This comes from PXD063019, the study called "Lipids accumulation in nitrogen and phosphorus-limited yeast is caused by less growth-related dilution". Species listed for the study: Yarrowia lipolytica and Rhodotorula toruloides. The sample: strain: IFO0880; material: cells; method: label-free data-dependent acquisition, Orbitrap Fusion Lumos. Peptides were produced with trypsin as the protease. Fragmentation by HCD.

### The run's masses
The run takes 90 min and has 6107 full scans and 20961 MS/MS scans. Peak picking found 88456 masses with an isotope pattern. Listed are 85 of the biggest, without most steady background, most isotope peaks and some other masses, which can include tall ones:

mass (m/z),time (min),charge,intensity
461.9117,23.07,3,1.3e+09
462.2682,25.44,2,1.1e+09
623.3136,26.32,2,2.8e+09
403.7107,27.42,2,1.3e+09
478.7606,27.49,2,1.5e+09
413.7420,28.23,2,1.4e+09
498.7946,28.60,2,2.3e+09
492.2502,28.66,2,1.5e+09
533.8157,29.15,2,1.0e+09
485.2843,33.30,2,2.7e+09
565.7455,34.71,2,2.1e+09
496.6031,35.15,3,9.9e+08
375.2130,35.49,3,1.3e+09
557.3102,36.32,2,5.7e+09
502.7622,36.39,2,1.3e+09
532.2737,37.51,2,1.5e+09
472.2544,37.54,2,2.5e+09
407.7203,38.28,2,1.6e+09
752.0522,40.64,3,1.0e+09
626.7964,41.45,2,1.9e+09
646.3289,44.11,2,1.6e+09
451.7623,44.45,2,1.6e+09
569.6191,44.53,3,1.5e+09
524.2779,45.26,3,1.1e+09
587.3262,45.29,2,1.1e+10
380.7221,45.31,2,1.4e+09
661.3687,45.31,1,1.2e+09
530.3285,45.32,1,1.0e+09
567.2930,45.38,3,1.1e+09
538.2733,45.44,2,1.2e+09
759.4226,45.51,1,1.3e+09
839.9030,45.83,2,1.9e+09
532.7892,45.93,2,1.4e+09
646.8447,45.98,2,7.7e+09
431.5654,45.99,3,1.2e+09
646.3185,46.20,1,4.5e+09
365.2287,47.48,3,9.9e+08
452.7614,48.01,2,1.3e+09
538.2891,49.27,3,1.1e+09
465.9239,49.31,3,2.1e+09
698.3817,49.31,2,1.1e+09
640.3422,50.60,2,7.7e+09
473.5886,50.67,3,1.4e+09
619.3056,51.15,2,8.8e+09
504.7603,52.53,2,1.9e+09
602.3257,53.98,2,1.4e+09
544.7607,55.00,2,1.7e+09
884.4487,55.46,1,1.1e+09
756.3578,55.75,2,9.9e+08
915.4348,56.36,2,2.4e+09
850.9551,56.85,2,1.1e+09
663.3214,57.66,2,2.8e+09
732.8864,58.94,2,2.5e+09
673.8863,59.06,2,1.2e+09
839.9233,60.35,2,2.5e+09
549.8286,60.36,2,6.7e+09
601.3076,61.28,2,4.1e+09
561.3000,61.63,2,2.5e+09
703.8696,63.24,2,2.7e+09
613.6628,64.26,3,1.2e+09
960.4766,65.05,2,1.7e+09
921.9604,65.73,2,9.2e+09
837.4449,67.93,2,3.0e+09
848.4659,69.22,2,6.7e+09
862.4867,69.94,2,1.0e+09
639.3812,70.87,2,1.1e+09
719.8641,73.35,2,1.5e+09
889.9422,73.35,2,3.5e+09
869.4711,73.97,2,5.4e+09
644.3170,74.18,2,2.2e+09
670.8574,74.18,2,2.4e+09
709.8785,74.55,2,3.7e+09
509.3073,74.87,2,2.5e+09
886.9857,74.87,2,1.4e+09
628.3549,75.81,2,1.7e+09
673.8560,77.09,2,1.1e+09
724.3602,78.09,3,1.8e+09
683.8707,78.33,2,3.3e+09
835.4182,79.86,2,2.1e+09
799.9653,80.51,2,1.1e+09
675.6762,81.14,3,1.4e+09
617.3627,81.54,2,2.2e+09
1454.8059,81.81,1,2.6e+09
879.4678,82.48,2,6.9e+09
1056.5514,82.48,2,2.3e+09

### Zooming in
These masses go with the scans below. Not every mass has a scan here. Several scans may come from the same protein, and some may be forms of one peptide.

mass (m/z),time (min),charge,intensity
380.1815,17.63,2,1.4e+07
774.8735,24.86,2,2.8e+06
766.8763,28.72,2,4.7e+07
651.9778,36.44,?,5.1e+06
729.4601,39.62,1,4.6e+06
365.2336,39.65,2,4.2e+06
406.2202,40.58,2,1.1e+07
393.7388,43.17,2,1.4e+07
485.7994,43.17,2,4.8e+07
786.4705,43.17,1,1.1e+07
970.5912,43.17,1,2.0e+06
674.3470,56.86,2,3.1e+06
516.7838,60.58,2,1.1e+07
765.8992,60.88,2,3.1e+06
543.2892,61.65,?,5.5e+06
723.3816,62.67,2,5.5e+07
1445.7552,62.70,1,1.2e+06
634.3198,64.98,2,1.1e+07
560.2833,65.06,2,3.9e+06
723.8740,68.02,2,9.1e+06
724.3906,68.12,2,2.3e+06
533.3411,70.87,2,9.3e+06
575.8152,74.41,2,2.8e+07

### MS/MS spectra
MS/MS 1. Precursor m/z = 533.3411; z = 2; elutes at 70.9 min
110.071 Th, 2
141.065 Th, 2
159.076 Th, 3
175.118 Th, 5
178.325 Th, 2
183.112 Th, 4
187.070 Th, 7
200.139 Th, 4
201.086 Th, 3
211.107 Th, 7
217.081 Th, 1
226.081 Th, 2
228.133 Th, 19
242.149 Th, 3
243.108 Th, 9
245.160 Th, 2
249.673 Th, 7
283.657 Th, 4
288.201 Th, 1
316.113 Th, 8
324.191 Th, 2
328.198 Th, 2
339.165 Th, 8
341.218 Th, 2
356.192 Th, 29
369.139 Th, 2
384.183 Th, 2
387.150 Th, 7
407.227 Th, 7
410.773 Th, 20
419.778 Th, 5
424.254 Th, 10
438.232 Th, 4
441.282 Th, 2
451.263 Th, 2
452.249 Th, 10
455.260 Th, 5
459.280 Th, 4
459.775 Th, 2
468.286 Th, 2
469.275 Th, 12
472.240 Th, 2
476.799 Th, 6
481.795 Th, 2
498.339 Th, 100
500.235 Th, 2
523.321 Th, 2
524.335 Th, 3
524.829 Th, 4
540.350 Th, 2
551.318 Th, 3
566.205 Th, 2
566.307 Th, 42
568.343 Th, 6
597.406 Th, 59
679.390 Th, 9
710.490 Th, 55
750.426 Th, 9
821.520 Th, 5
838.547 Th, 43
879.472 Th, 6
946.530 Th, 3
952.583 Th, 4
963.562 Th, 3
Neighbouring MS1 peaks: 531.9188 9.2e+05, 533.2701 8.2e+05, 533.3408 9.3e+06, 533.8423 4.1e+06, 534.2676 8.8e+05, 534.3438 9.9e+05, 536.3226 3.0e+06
Candidates, best first:
#1 LNQLVPLLR [very strong, 99%]
Explained peaks:
mz,ion
498.34,y4
597.41,y5
710.49,y6
838.55,y7
356.19,b3
228.13,b2
469.28,b4
452.25,b4-17
243.11,int(NQ)
339.17,b3-17
211.11,b2-17
249.67,y4^2
568.34,b5
476.80,y8^2
175.12,y1
455.26,int(NQLV)
821.52,y7-17
419.78,y7^2
524.83,precursor-17^2
200.14,a2
952.58,y8
551.32,b5-17
524.34,precursor-18^2
242.15,int(QL)
468.29,y8-17^2
328.20,a3
341.22,int(QLV)
441.28,a4
540.35,a5
451.26,b4-18
288.20,y2

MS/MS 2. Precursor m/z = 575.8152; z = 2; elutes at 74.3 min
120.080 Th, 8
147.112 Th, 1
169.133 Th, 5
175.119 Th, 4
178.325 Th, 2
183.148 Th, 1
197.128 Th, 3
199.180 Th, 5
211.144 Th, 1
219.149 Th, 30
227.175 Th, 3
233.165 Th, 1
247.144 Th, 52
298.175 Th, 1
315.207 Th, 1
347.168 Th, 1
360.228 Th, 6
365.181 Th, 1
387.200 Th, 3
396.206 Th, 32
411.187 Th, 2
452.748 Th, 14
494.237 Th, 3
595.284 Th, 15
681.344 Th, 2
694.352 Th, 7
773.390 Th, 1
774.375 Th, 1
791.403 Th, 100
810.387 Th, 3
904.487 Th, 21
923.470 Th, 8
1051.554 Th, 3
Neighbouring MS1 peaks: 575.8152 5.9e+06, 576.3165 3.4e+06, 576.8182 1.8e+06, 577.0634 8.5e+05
Candidates, best first:
#1 VFLPVTFGDR [very strong, 99%]
Explained peaks:
mz,ion
791.40,y7
247.14,b2
396.21,y7^2
219.15,a2
904.49,y8
595.28,y5
452.75,y8^2
120.08,F immonium
694.35,y6
360.23,b3
169.13,int(PV-28)
175.12,y1
387.20,y7-18^2
197.13,int(PV)
1051.55,y9
494.24,y4
211.14,int(LP)
774.38,y7-17
298.18,int(PVT)
773.39,y7-18
183.15,int(LP-28)
347.17,y3

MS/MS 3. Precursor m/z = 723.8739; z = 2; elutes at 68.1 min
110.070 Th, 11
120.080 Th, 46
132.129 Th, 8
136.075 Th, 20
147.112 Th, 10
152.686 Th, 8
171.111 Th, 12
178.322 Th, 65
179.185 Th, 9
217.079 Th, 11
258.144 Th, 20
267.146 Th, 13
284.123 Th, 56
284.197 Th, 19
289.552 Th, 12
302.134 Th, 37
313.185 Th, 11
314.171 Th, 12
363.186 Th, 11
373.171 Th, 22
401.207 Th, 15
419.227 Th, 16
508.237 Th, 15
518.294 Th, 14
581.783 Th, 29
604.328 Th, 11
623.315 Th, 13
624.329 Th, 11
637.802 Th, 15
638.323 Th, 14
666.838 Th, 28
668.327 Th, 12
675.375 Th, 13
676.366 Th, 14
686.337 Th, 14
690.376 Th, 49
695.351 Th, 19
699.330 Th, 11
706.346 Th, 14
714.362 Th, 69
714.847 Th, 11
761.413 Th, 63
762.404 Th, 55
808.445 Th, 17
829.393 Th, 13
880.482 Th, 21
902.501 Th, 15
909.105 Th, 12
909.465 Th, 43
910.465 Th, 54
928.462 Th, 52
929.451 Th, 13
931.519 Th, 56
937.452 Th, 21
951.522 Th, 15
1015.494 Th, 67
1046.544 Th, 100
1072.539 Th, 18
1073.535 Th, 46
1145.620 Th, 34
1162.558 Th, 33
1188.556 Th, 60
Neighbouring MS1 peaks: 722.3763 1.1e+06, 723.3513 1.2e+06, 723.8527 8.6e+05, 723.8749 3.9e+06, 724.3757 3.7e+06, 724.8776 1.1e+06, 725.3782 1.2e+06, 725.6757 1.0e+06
Candidates, best first:
#1 DSVVN[Deamidated]GLAATVASGGK [very strong, 99%]
Explained peaks:
mz,ion
1046.54,y12
761.41,y9
284.12,b3-18
931.52,y11
690.38,y8
302.13,b3
1145.62,y13
258.14,int(VAS)
419.23,y5
401.21,b4
518.29,y6
686.34,b7
929.45,b10
668.33,b7-18
314.17,int(VVN[Deamidated])
313.19,int(GLAA)
147.11,y1

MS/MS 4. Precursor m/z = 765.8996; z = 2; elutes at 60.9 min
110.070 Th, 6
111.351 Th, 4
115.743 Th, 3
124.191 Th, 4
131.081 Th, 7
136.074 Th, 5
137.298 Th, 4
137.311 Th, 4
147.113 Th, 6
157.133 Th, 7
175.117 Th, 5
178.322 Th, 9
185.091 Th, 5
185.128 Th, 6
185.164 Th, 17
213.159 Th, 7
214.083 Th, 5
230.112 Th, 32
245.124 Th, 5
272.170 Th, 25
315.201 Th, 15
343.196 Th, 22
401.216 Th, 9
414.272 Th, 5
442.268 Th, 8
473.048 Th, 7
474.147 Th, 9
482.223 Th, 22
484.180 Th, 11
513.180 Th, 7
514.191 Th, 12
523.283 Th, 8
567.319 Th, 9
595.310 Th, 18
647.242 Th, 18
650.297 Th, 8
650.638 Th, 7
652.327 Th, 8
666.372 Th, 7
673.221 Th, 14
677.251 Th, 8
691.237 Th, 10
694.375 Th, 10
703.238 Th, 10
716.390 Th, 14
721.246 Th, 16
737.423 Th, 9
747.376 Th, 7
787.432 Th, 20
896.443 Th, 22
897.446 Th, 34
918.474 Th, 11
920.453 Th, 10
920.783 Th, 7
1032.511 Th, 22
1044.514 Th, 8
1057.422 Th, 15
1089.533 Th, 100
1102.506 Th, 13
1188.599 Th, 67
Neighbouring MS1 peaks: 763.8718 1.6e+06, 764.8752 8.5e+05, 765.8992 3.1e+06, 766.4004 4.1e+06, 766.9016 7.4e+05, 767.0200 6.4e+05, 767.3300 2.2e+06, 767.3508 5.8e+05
Candidates, best first:
#1 SAAIVGNMATLTEPR [very strong, 99%]
Explained peaks:
mz,ion
1089.53,y10
1188.60,y11
230.11,b3
272.17,y2
1032.51,y9
343.20,b4
787.43,y7
595.31,b7-18
185.16,int(IV-28)
315.20,a4
716.39,y6
918.47,y8
401.22,y3
442.27,b5
131.08,a2
213.16,int(IV)
157.13,int(AI-28)
185.13,int(AI)
175.12,y1
414.27,a5

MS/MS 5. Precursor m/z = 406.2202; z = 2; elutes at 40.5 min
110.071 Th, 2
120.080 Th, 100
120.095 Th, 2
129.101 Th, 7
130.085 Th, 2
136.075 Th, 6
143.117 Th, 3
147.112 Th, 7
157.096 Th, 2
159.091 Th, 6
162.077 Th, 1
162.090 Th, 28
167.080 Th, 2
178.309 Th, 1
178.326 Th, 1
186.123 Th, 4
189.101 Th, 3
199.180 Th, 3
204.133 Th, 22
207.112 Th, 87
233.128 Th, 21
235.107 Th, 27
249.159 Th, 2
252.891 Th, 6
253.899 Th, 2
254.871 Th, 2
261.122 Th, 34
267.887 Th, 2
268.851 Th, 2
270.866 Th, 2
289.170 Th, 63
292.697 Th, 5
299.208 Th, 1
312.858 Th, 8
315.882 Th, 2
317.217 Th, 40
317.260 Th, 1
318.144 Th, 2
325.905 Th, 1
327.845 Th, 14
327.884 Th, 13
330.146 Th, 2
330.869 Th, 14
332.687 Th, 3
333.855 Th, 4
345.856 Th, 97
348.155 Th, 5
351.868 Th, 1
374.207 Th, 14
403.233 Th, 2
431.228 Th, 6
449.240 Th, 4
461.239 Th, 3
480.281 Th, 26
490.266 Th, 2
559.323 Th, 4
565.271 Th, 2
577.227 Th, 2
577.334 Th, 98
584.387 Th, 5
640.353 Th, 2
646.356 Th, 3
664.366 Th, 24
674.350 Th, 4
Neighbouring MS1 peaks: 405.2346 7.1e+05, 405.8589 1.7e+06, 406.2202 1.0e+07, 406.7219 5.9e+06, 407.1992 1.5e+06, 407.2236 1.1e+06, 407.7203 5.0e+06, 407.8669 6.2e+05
Candidates, best first:
#1 FSPYLGK [very strong, 98%]
Explained peaks:
mz,ion
120.08,F immonium
577.33,y5
207.11,a2
289.17,y5^2
317.22,y3
261.12,int(PY)
235.11,b2
480.28,y4
664.37,y6
204.13,y2
233.13,int(PY-28)
374.21,int(PYL)
147.11,y1
129.10,y1-18
136.08,Y immonium
431.23,int(PYLG)
348.16,int(SPY)
186.12,y2-18
332.69,y6^2
646.36,y6-18
461.24,int(SPYL)
130.09,y1-17
330.15,int(SPY-18)
299.21,y3-18

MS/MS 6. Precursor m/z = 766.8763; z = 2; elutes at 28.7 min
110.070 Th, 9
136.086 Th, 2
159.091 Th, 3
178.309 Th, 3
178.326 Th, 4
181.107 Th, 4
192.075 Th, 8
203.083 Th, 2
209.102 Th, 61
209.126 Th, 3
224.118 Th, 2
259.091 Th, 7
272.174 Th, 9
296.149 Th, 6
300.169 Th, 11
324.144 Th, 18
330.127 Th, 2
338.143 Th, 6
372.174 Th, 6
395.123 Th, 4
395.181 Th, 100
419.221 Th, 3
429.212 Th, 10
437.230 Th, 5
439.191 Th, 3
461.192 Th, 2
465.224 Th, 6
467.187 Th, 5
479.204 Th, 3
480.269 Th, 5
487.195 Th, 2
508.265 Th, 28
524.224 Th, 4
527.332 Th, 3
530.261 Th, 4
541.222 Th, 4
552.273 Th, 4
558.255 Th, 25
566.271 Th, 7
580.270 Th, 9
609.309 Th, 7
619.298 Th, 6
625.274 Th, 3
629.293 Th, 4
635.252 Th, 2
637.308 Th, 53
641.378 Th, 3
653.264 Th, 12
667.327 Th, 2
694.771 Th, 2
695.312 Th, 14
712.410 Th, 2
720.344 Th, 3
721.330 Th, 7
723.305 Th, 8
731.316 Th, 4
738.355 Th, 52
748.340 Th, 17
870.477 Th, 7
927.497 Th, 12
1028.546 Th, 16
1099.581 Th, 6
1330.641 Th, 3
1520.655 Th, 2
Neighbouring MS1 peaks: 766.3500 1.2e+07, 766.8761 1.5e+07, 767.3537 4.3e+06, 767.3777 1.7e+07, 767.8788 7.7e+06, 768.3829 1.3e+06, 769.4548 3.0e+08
Candidates, best first:
#1 MASGSATGGTANPAIAR [strong, 90%]
Explained peaks:
mz,ion
1028.55,y11
927.50,y10
870.48,y9
1099.58,y12
527.33,y5
641.38,y6
712.41,y7
487.20,b6-18
203.08,b2

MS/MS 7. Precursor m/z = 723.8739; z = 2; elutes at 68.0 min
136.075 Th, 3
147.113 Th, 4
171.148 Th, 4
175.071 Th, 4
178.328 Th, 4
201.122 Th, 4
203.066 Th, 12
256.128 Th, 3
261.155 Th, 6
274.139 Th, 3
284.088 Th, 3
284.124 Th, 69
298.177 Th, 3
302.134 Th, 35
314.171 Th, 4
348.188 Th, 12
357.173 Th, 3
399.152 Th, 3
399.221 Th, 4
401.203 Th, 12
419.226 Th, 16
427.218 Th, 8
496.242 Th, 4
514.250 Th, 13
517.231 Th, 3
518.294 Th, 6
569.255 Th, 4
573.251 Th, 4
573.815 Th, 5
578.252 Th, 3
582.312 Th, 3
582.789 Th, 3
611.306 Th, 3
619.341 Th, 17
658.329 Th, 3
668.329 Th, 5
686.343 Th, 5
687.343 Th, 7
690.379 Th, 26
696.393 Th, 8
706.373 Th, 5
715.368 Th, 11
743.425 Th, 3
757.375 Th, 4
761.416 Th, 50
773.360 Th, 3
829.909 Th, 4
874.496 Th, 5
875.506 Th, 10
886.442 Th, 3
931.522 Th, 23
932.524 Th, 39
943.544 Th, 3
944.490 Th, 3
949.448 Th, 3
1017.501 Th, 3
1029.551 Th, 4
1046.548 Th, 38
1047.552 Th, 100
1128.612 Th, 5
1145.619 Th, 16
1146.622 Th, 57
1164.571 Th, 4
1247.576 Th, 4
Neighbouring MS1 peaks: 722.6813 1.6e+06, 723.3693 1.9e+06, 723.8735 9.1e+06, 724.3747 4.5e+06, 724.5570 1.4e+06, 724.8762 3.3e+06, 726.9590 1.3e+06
Same precursor as scan 3 and at about the same time. Recurring here: scan 3's y1, y5, y6, y8, y9, y11, y12 and y13.
Candidates, best first:
#1 DSVVN[Deamidated]GLAATVASGGK [very strong, 99%]
Explained peaks:
mz,ion
284.12,b3-18
761.42,y9
1046.55,y12
302.13,b3
690.38,y8
931.52,y11
619.34,y7
419.23,y5
1145.62,y13
401.20,b4
348.19,y4
203.07,b2
715.37,precursor-17^2
261.16,y3
518.29,y6
686.34,b7
874.50,y10
668.33,b7-18
175.07,a2
573.25,b6
757.38,b8
201.12,int(TV)
147.11,y1
314.17,int(VVN[Deamidated])
274.14,a3

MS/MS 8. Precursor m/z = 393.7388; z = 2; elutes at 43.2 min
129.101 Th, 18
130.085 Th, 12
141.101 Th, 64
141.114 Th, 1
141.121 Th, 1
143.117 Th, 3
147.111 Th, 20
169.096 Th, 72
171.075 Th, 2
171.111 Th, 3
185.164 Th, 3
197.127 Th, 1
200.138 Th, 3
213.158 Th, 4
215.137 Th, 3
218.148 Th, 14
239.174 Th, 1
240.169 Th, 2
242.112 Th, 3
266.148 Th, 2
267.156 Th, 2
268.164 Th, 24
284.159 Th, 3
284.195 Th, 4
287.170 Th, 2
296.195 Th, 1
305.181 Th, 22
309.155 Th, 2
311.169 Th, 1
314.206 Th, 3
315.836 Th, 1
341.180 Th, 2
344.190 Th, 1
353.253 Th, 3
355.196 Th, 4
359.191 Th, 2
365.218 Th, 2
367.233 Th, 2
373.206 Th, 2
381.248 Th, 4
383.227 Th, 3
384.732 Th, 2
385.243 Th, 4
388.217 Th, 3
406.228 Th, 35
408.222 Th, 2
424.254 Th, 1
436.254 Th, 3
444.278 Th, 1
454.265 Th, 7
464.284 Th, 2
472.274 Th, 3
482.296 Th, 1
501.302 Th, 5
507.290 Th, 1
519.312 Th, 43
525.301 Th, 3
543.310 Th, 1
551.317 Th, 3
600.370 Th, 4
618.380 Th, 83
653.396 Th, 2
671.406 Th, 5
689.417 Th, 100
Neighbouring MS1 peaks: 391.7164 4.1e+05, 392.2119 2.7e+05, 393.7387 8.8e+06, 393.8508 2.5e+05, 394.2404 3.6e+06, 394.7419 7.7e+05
Candidates, best first:
#1 PAVLTSAK [very strong, 99%]
Explained peaks:
mz,ion
689.42,y7
618.38,y6
169.10,b2
141.10,a2
519.31,y5
406.23,y4
268.16,b3
305.18,y3
147.11,y1
129.10,y1-18
218.15,y2
130.09,y1-17
671.41,y7-18
501.30,y5-18
213.16,int(VL)
600.37,y6-18
284.20,int(AVL)
381.25,b4
385.24,int(AVLT)
171.11,int(AV)
353.25,a4
185.16,int(VL-28)
551.32,b6-18
215.14,int(LT)
143.12,int(AV-28)
314.21,int(VLT)
388.22,y4-18
200.14,y2-18
373.21,int(LTSA)
287.17,y3-18
464.28,b5-18
384.73,precursor-18^2
240.17,a3
296.20,int(VLT-18)
482.30,b5
197.13,int(LT-18)

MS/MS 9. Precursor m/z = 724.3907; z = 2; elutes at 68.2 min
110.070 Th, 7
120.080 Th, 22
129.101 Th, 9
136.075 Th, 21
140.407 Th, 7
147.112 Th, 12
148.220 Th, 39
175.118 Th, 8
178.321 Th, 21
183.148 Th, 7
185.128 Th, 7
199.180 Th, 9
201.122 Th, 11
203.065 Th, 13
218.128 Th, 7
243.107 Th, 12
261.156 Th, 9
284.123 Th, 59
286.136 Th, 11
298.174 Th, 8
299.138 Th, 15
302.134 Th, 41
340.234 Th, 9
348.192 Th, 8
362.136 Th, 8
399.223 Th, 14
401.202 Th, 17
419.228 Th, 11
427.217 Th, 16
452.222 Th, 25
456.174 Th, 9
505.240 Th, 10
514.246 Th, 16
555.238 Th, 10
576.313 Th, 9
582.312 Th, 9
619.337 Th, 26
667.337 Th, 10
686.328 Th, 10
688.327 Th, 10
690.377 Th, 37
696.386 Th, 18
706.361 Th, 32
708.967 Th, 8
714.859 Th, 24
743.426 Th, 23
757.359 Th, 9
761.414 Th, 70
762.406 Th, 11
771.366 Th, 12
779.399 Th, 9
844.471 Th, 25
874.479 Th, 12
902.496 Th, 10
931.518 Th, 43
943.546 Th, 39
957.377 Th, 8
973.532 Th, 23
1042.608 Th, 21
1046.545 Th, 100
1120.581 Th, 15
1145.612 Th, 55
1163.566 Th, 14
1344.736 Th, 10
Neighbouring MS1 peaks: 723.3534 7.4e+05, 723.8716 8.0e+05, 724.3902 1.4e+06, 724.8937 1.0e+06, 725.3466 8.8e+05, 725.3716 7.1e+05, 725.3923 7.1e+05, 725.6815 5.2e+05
Candidates, best first:
#1 DSVVN[Deamidated]GLAATVASGGK via the M+1 peak [strong, 90%]
Explained peaks:
mz,ion
1046.55,y12
761.41,y9
284.12,b3-18
1145.61,y13
931.52,y11
302.13,b3
690.38,y8
619.34,y7
714.86,precursor-18^2
401.20,b4
203.07,b2
147.11,y1
419.23,y5
201.12,int(TV)
555.24,b6-18
686.33,b7
129.10,y1-18
261.16,y3
348.19,y4
185.13,int(LA)

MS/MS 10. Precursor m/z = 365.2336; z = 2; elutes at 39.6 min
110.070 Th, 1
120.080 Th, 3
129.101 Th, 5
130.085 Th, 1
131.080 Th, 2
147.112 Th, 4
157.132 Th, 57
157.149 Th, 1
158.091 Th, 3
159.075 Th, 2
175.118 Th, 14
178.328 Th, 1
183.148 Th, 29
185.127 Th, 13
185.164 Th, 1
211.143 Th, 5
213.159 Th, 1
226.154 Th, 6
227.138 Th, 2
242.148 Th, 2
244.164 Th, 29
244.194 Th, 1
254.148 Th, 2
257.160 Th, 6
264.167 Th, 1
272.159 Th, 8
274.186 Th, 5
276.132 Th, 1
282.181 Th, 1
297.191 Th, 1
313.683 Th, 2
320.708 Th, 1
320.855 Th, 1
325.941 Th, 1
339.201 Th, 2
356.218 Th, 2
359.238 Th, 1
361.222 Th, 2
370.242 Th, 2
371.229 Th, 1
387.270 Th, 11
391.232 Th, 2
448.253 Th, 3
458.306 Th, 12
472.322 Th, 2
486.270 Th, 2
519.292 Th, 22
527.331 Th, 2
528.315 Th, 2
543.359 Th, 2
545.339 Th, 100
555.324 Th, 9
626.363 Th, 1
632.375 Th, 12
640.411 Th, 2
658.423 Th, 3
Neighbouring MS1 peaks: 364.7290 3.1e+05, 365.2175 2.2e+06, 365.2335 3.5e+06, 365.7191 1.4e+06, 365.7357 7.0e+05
Candidates, best first:
#1 ALSALVR [strong, 95%]
Explained peaks:
mz,ion
545.34,y5
157.13,a2
244.16,a3
175.12,y1
185.13,b2
458.31,y4
387.27,y3
272.16,b3
257.16,y2-17
274.19,y2
658.42,y6
158.09,y1-17
527.33,y5-18
131.08,int(SA-28)
254.15,b3-18
370.24,y3-17
528.32,y5-17
640.41,y6-18
159.08,int(SA)
264.17,y5-18^2
320.71,y6-18^2
371.23,int(SALV)
213.16,int(LV)
185.16,int(LV-28)

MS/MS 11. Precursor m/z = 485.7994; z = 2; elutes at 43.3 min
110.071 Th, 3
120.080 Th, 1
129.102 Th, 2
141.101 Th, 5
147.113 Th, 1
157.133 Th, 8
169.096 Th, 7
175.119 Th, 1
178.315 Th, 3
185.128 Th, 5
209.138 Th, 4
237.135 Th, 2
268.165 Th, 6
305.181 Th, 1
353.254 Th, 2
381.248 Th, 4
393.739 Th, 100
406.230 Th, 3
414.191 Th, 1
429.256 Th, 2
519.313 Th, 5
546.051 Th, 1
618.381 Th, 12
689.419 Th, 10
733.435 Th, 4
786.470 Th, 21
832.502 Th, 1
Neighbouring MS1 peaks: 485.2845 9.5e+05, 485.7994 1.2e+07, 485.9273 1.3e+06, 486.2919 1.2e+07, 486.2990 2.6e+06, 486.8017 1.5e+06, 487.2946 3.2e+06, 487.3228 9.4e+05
Compared with scan 8, this peptide measures about 184.12 Da heavier. The two peak together, so the shorter may have broken off the longer in the ion source. Shared peaks include scan 8's y1, y3, y4, y5, y6 and y7.
Candidates, best first:
#1 LAPAVLTSAK [very strong, 99%]
Explained peaks:
mz,ion
393.74,y8^2
786.47,y8
618.38,y6
689.42,y7
157.13,a2
169.10,int(AP)
268.17,int(PAV)
519.31,y5
185.13,b2
141.10,int(AP-28)
381.25,int(PAVL)
406.23,y4
429.26,y9^2
129.10,y1-18
305.18,y3
147.11,y1

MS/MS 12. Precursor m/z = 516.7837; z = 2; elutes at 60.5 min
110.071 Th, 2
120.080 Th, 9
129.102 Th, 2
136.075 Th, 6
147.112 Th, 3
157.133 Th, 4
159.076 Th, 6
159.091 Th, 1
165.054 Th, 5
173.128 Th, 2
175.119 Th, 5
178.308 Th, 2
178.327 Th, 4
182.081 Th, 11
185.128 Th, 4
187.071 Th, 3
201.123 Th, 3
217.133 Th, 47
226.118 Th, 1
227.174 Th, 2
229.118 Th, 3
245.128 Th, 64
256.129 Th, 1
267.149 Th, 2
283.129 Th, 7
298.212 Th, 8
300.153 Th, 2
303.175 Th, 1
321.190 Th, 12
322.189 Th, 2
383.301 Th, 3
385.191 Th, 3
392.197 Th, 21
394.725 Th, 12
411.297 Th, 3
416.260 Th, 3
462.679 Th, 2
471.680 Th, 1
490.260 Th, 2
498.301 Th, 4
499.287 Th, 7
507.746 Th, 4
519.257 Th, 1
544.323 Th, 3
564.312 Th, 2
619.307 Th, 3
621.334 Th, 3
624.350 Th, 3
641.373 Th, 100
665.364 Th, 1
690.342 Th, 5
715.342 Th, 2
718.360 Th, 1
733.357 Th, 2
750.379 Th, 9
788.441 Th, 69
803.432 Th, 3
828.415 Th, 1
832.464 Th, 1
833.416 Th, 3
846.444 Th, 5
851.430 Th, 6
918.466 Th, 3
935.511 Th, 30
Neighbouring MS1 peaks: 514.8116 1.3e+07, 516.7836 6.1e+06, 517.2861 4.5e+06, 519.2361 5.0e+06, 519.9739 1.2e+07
Candidates, best first:
#1 PFFPQLQR [very strong, 99%]
Explained peaks:
mz,ion
641.37,y5
788.44,y6
245.13,b2
217.13,a2
935.51,y7
392.20,b3
321.19,y5^2
394.73,y6^2
120.08,F immonium
175.12,y1
544.32,y4
624.35,y5-17
416.26,y3
226.12,int(PQ)
303.18,y2

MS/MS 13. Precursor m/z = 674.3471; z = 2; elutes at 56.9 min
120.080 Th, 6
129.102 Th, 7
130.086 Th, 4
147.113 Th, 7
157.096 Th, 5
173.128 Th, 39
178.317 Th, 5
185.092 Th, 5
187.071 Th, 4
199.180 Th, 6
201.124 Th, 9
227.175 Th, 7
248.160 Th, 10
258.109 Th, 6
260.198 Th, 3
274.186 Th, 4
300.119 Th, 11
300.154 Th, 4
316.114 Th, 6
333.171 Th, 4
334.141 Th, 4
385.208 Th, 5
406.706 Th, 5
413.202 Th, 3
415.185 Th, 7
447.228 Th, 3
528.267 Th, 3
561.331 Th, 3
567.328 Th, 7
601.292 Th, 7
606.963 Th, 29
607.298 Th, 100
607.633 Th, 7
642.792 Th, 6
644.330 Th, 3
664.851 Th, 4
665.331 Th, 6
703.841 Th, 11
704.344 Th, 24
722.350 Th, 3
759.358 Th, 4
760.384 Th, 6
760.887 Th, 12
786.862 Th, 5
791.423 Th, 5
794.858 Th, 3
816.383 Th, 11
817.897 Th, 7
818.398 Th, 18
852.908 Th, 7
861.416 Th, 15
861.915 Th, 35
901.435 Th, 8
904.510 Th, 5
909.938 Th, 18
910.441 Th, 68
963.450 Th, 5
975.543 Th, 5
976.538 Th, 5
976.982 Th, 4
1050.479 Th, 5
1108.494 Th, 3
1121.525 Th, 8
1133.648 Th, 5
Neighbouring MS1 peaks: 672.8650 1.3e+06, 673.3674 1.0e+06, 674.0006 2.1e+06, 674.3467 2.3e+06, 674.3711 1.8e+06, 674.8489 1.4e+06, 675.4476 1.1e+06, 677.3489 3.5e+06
Candidates, best first:
#1 LLASFGDSAPDVR [strong, 85%]
#2 none of these [very weak, 15%]
Explained peaks:
mz,ion
816.38,y8
1121.53,y11
227.18,b2
199.18,a2
120.08,F immonium
963.45,y9
1050.48,y10
274.19,y2
759.36,y7
644.33,y6

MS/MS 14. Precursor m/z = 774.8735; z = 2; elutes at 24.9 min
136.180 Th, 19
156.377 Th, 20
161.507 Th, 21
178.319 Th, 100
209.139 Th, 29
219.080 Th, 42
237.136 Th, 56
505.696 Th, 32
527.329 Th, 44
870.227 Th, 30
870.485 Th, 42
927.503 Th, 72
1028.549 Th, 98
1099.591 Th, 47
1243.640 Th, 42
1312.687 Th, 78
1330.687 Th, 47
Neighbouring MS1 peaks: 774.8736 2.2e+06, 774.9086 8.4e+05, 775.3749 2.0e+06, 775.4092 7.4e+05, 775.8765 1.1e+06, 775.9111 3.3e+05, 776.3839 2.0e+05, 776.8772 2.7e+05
Against scan 6, this peptide measures about 15.99 Da heavier. Shared peaks include scan 6's y5, y9, y10, y11 and y12. Shifted by that mass: scan 6's b2 to 219.08.
Candidates, best first:
#1 M[Oxidation]ASGSATGGTANPAIAR [strong, 90%]
Explained peaks:
mz,ion
1028.55,y11
927.50,y10
1099.59,y12
1330.69,y15
527.33,y5
219.08,b2
1243.64,y14
870.49,y9

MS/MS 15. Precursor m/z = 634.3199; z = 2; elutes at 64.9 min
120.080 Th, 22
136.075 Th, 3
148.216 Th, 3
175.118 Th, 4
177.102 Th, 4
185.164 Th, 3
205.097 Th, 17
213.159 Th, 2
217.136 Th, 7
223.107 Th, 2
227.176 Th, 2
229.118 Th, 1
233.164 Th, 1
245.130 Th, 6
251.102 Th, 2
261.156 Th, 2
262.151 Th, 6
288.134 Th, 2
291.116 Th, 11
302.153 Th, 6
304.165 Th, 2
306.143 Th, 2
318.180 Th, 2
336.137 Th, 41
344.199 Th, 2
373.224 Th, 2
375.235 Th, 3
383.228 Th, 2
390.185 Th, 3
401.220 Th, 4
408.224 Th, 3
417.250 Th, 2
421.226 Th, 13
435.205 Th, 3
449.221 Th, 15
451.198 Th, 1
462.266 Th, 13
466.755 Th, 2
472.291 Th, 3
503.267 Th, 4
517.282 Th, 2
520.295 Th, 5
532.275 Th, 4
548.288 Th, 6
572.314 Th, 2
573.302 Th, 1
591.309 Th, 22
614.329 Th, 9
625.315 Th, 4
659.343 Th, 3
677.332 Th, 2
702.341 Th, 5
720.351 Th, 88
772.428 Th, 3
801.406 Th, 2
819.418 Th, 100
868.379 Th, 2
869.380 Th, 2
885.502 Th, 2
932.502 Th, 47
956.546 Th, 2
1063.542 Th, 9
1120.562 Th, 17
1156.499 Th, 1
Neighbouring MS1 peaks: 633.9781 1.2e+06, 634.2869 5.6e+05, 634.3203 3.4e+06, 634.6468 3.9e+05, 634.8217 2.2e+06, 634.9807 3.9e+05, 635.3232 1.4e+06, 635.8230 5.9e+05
Candidates, best first:
#1 FGMLVEESLSR [very strong, 99%]
Explained peaks:
mz,ion
819.42,y7
720.35,y6
932.50,y8
336.14,b3
120.08,F immonium
591.31,y5
205.10,b2
1120.56,y10
449.22,b4
421.23,a4
462.27,y4
1063.54,y9
217.14,int(ML-28)
245.13,int(ML)
302.15,int(GML)
548.29,b5
262.15,y2
520.30,a5
702.34,y6-18
175.12,y1
532.28,y9^2
625.32,precursor-18^2
401.22,int(GMLV)
177.10,a2
375.24,y3
185.16,int(LV-28)
213.16,int(LV)
801.41,y7-18
466.76,y8^2
677.33,b6
344.20,int(MLV)
573.30,y5-18
229.12,int(VE)

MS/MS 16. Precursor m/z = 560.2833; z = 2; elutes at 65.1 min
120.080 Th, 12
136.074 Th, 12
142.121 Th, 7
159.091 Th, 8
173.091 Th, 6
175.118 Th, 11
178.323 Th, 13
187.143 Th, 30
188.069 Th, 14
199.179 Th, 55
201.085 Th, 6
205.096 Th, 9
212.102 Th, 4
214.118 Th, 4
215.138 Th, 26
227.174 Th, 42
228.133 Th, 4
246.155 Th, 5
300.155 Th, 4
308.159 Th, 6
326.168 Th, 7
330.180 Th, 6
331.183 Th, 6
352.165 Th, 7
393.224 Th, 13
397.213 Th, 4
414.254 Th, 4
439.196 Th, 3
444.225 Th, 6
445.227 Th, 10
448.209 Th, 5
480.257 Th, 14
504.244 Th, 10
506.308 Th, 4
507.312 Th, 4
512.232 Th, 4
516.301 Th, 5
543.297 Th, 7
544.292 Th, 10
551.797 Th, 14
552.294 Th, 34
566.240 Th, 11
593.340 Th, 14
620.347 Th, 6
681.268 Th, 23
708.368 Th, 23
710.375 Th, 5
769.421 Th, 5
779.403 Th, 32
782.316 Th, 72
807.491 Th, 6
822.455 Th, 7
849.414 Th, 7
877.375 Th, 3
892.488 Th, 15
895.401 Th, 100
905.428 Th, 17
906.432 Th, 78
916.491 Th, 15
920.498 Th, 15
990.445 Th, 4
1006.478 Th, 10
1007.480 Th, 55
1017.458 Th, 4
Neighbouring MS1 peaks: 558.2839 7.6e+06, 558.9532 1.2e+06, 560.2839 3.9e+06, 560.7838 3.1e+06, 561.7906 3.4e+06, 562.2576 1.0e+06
Candidates, best first:
#1 ITGC[Nethylmaleimide]NLFAR [strong, 90%]
Explained peaks:
mz,ion
187.14,a2
215.14,b2
905.43,y7
393.22,y3
120.08,F immonium
175.12,y1
1006.48,y8
620.35,y5
246.16,y2
506.31,y4

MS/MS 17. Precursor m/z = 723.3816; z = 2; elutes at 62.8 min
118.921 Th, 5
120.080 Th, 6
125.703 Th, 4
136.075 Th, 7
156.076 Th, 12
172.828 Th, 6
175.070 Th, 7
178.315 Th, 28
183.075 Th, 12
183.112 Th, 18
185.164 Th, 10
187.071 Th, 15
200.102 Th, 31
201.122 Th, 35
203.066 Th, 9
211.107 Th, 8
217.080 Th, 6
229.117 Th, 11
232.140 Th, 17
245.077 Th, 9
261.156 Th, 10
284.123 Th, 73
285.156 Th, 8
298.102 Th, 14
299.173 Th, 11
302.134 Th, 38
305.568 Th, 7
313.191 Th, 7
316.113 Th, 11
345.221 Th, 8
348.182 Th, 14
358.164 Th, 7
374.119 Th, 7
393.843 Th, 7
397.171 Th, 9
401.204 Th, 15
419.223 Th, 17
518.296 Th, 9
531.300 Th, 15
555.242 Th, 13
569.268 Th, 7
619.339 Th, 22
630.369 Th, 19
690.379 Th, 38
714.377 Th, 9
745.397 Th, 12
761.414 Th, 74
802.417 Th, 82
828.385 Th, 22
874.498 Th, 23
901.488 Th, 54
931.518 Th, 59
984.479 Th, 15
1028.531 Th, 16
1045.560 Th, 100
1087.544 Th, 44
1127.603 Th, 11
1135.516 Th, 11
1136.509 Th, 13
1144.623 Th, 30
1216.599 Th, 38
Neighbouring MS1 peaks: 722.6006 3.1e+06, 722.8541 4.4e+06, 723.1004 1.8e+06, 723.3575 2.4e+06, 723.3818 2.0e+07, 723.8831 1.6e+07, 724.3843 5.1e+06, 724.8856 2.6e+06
Against scan 3, the neutral mass is about 0.98 Da lighter. Recurring here: scan 3's b3, b4, y5, y6, y8, y9 and y11. Moved by the same mass: scan 3's y12 to 1045.56, y13 to 1144.62.
Candidates, best first:
#1 DSVVNGLAATVASGGK [very strong, 99%]
Explained peaks:
mz,ion
1045.56,y12
761.41,y9
284.12,b3-18
931.52,y11
690.38,y8
302.13,b3
201.12,int(TV)
1144.62,y13
874.50,y10
619.34,y7
183.11,int(TV-18)
419.22,y5
1028.53,y12-17
401.20,b4
348.18,y4
555.24,b6-17
1127.60,y13-17
261.16,y3
203.07,b2
518.30,y6
714.38,precursor-18^2
285.16,int(NGL)
175.07,a2

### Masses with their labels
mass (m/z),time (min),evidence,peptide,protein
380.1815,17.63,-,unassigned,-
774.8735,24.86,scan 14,M[Oxidation]ASGSATGGTANPAIAR,eIF-2-alpha kinase activator GCN1 (A0A0K3C738)
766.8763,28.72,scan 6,MASGSATGGTANPAIAR,eIF-2-alpha kinase activator GCN1 (A0A0K3C738)
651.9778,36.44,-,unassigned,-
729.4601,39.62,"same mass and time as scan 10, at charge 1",ALSALVR,eIF-2-alpha kinase activator GCN1 (A0A0K3C738)
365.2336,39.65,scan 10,ALSALVR,eIF-2-alpha kinase activator GCN1 (A0A0K3C738)
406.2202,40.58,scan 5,FSPYLGK,eIF-2-alpha kinase activator GCN1 (A0A0K3C738)
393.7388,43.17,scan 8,PAVLTSAK,eIF-2-alpha kinase activator GCN1 (A0A0K3C738)
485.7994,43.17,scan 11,LAPAVLTSAK,eIF-2-alpha kinase activator GCN1 (A0A0K3C738)
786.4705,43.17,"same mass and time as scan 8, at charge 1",PAVLTSAK,eIF-2-alpha kinase activator GCN1 (A0A0K3C738)
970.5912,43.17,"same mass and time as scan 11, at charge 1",LAPAVLTSAK,eIF-2-alpha kinase activator GCN1 (A0A0K3C738)
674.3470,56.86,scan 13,LLASFGDSAPDVR,eIF-2-alpha kinase activator GCN1 (A0A0K3C738)
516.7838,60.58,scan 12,PFFPQLQR,eIF-2-alpha kinase activator GCN1 (A0A0K3C738)
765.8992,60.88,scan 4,SAAIVGNMATLTEPR,eIF-2-alpha kinase activator GCN1 (A0A0K3C738)
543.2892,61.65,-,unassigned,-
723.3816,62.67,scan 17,DSVVNGLAATVASGGK,eIF-2-alpha kinase activator GCN1 (A0A0K3C738)
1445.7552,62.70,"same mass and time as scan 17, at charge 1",DSVVNGLAATVASGGK,eIF-2-alpha kinase activator GCN1 (A0A0K3C738)
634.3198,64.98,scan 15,FGMLVEESLSR,eIF-2-alpha kinase activator GCN1 (A0A0K3C738)
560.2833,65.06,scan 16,ITGC[Nethylmaleimide]NLFAR,eIF-2-alpha kinase activator GCN1 (A0A0K3C738)
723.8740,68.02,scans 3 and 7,DSVVN[Deamidated]GLAATVASGGK,eIF-2-alpha kinase activator GCN1 (A0A0K3C738)
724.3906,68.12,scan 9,DSVVN[Deamidated]GLAATVASGGK via the M+1 peak,eIF-2-alpha kinase activator GCN1 (A0A0K3C738)
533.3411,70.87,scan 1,LNQLVPLLR,eIF-2-alpha kinase activator GCN1 (A0A0K3C738)
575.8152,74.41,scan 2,VFLPVTFGDR,eIF-2-alpha kinase activator GCN1 (A0A0K3C738)

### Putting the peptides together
- Scans 1, 2, 3, 4, 5, 6, 7, 8, 9, 10, 11, 12, 13, 14, 15, 16 and 17: 13 peptides of eIF-2-alpha kinase activator GCN1 (FGENESH: predicted gene_2.539, A0A0K3C738). These scans cover residues 329-338, 1225-1235, 1474-1486, 1645-1659, 1665-1673, 1769-1785, 2110-2116, 2187-2195, 2358-2365, 2417-2432 and 2528-2544 of its 2569 residues.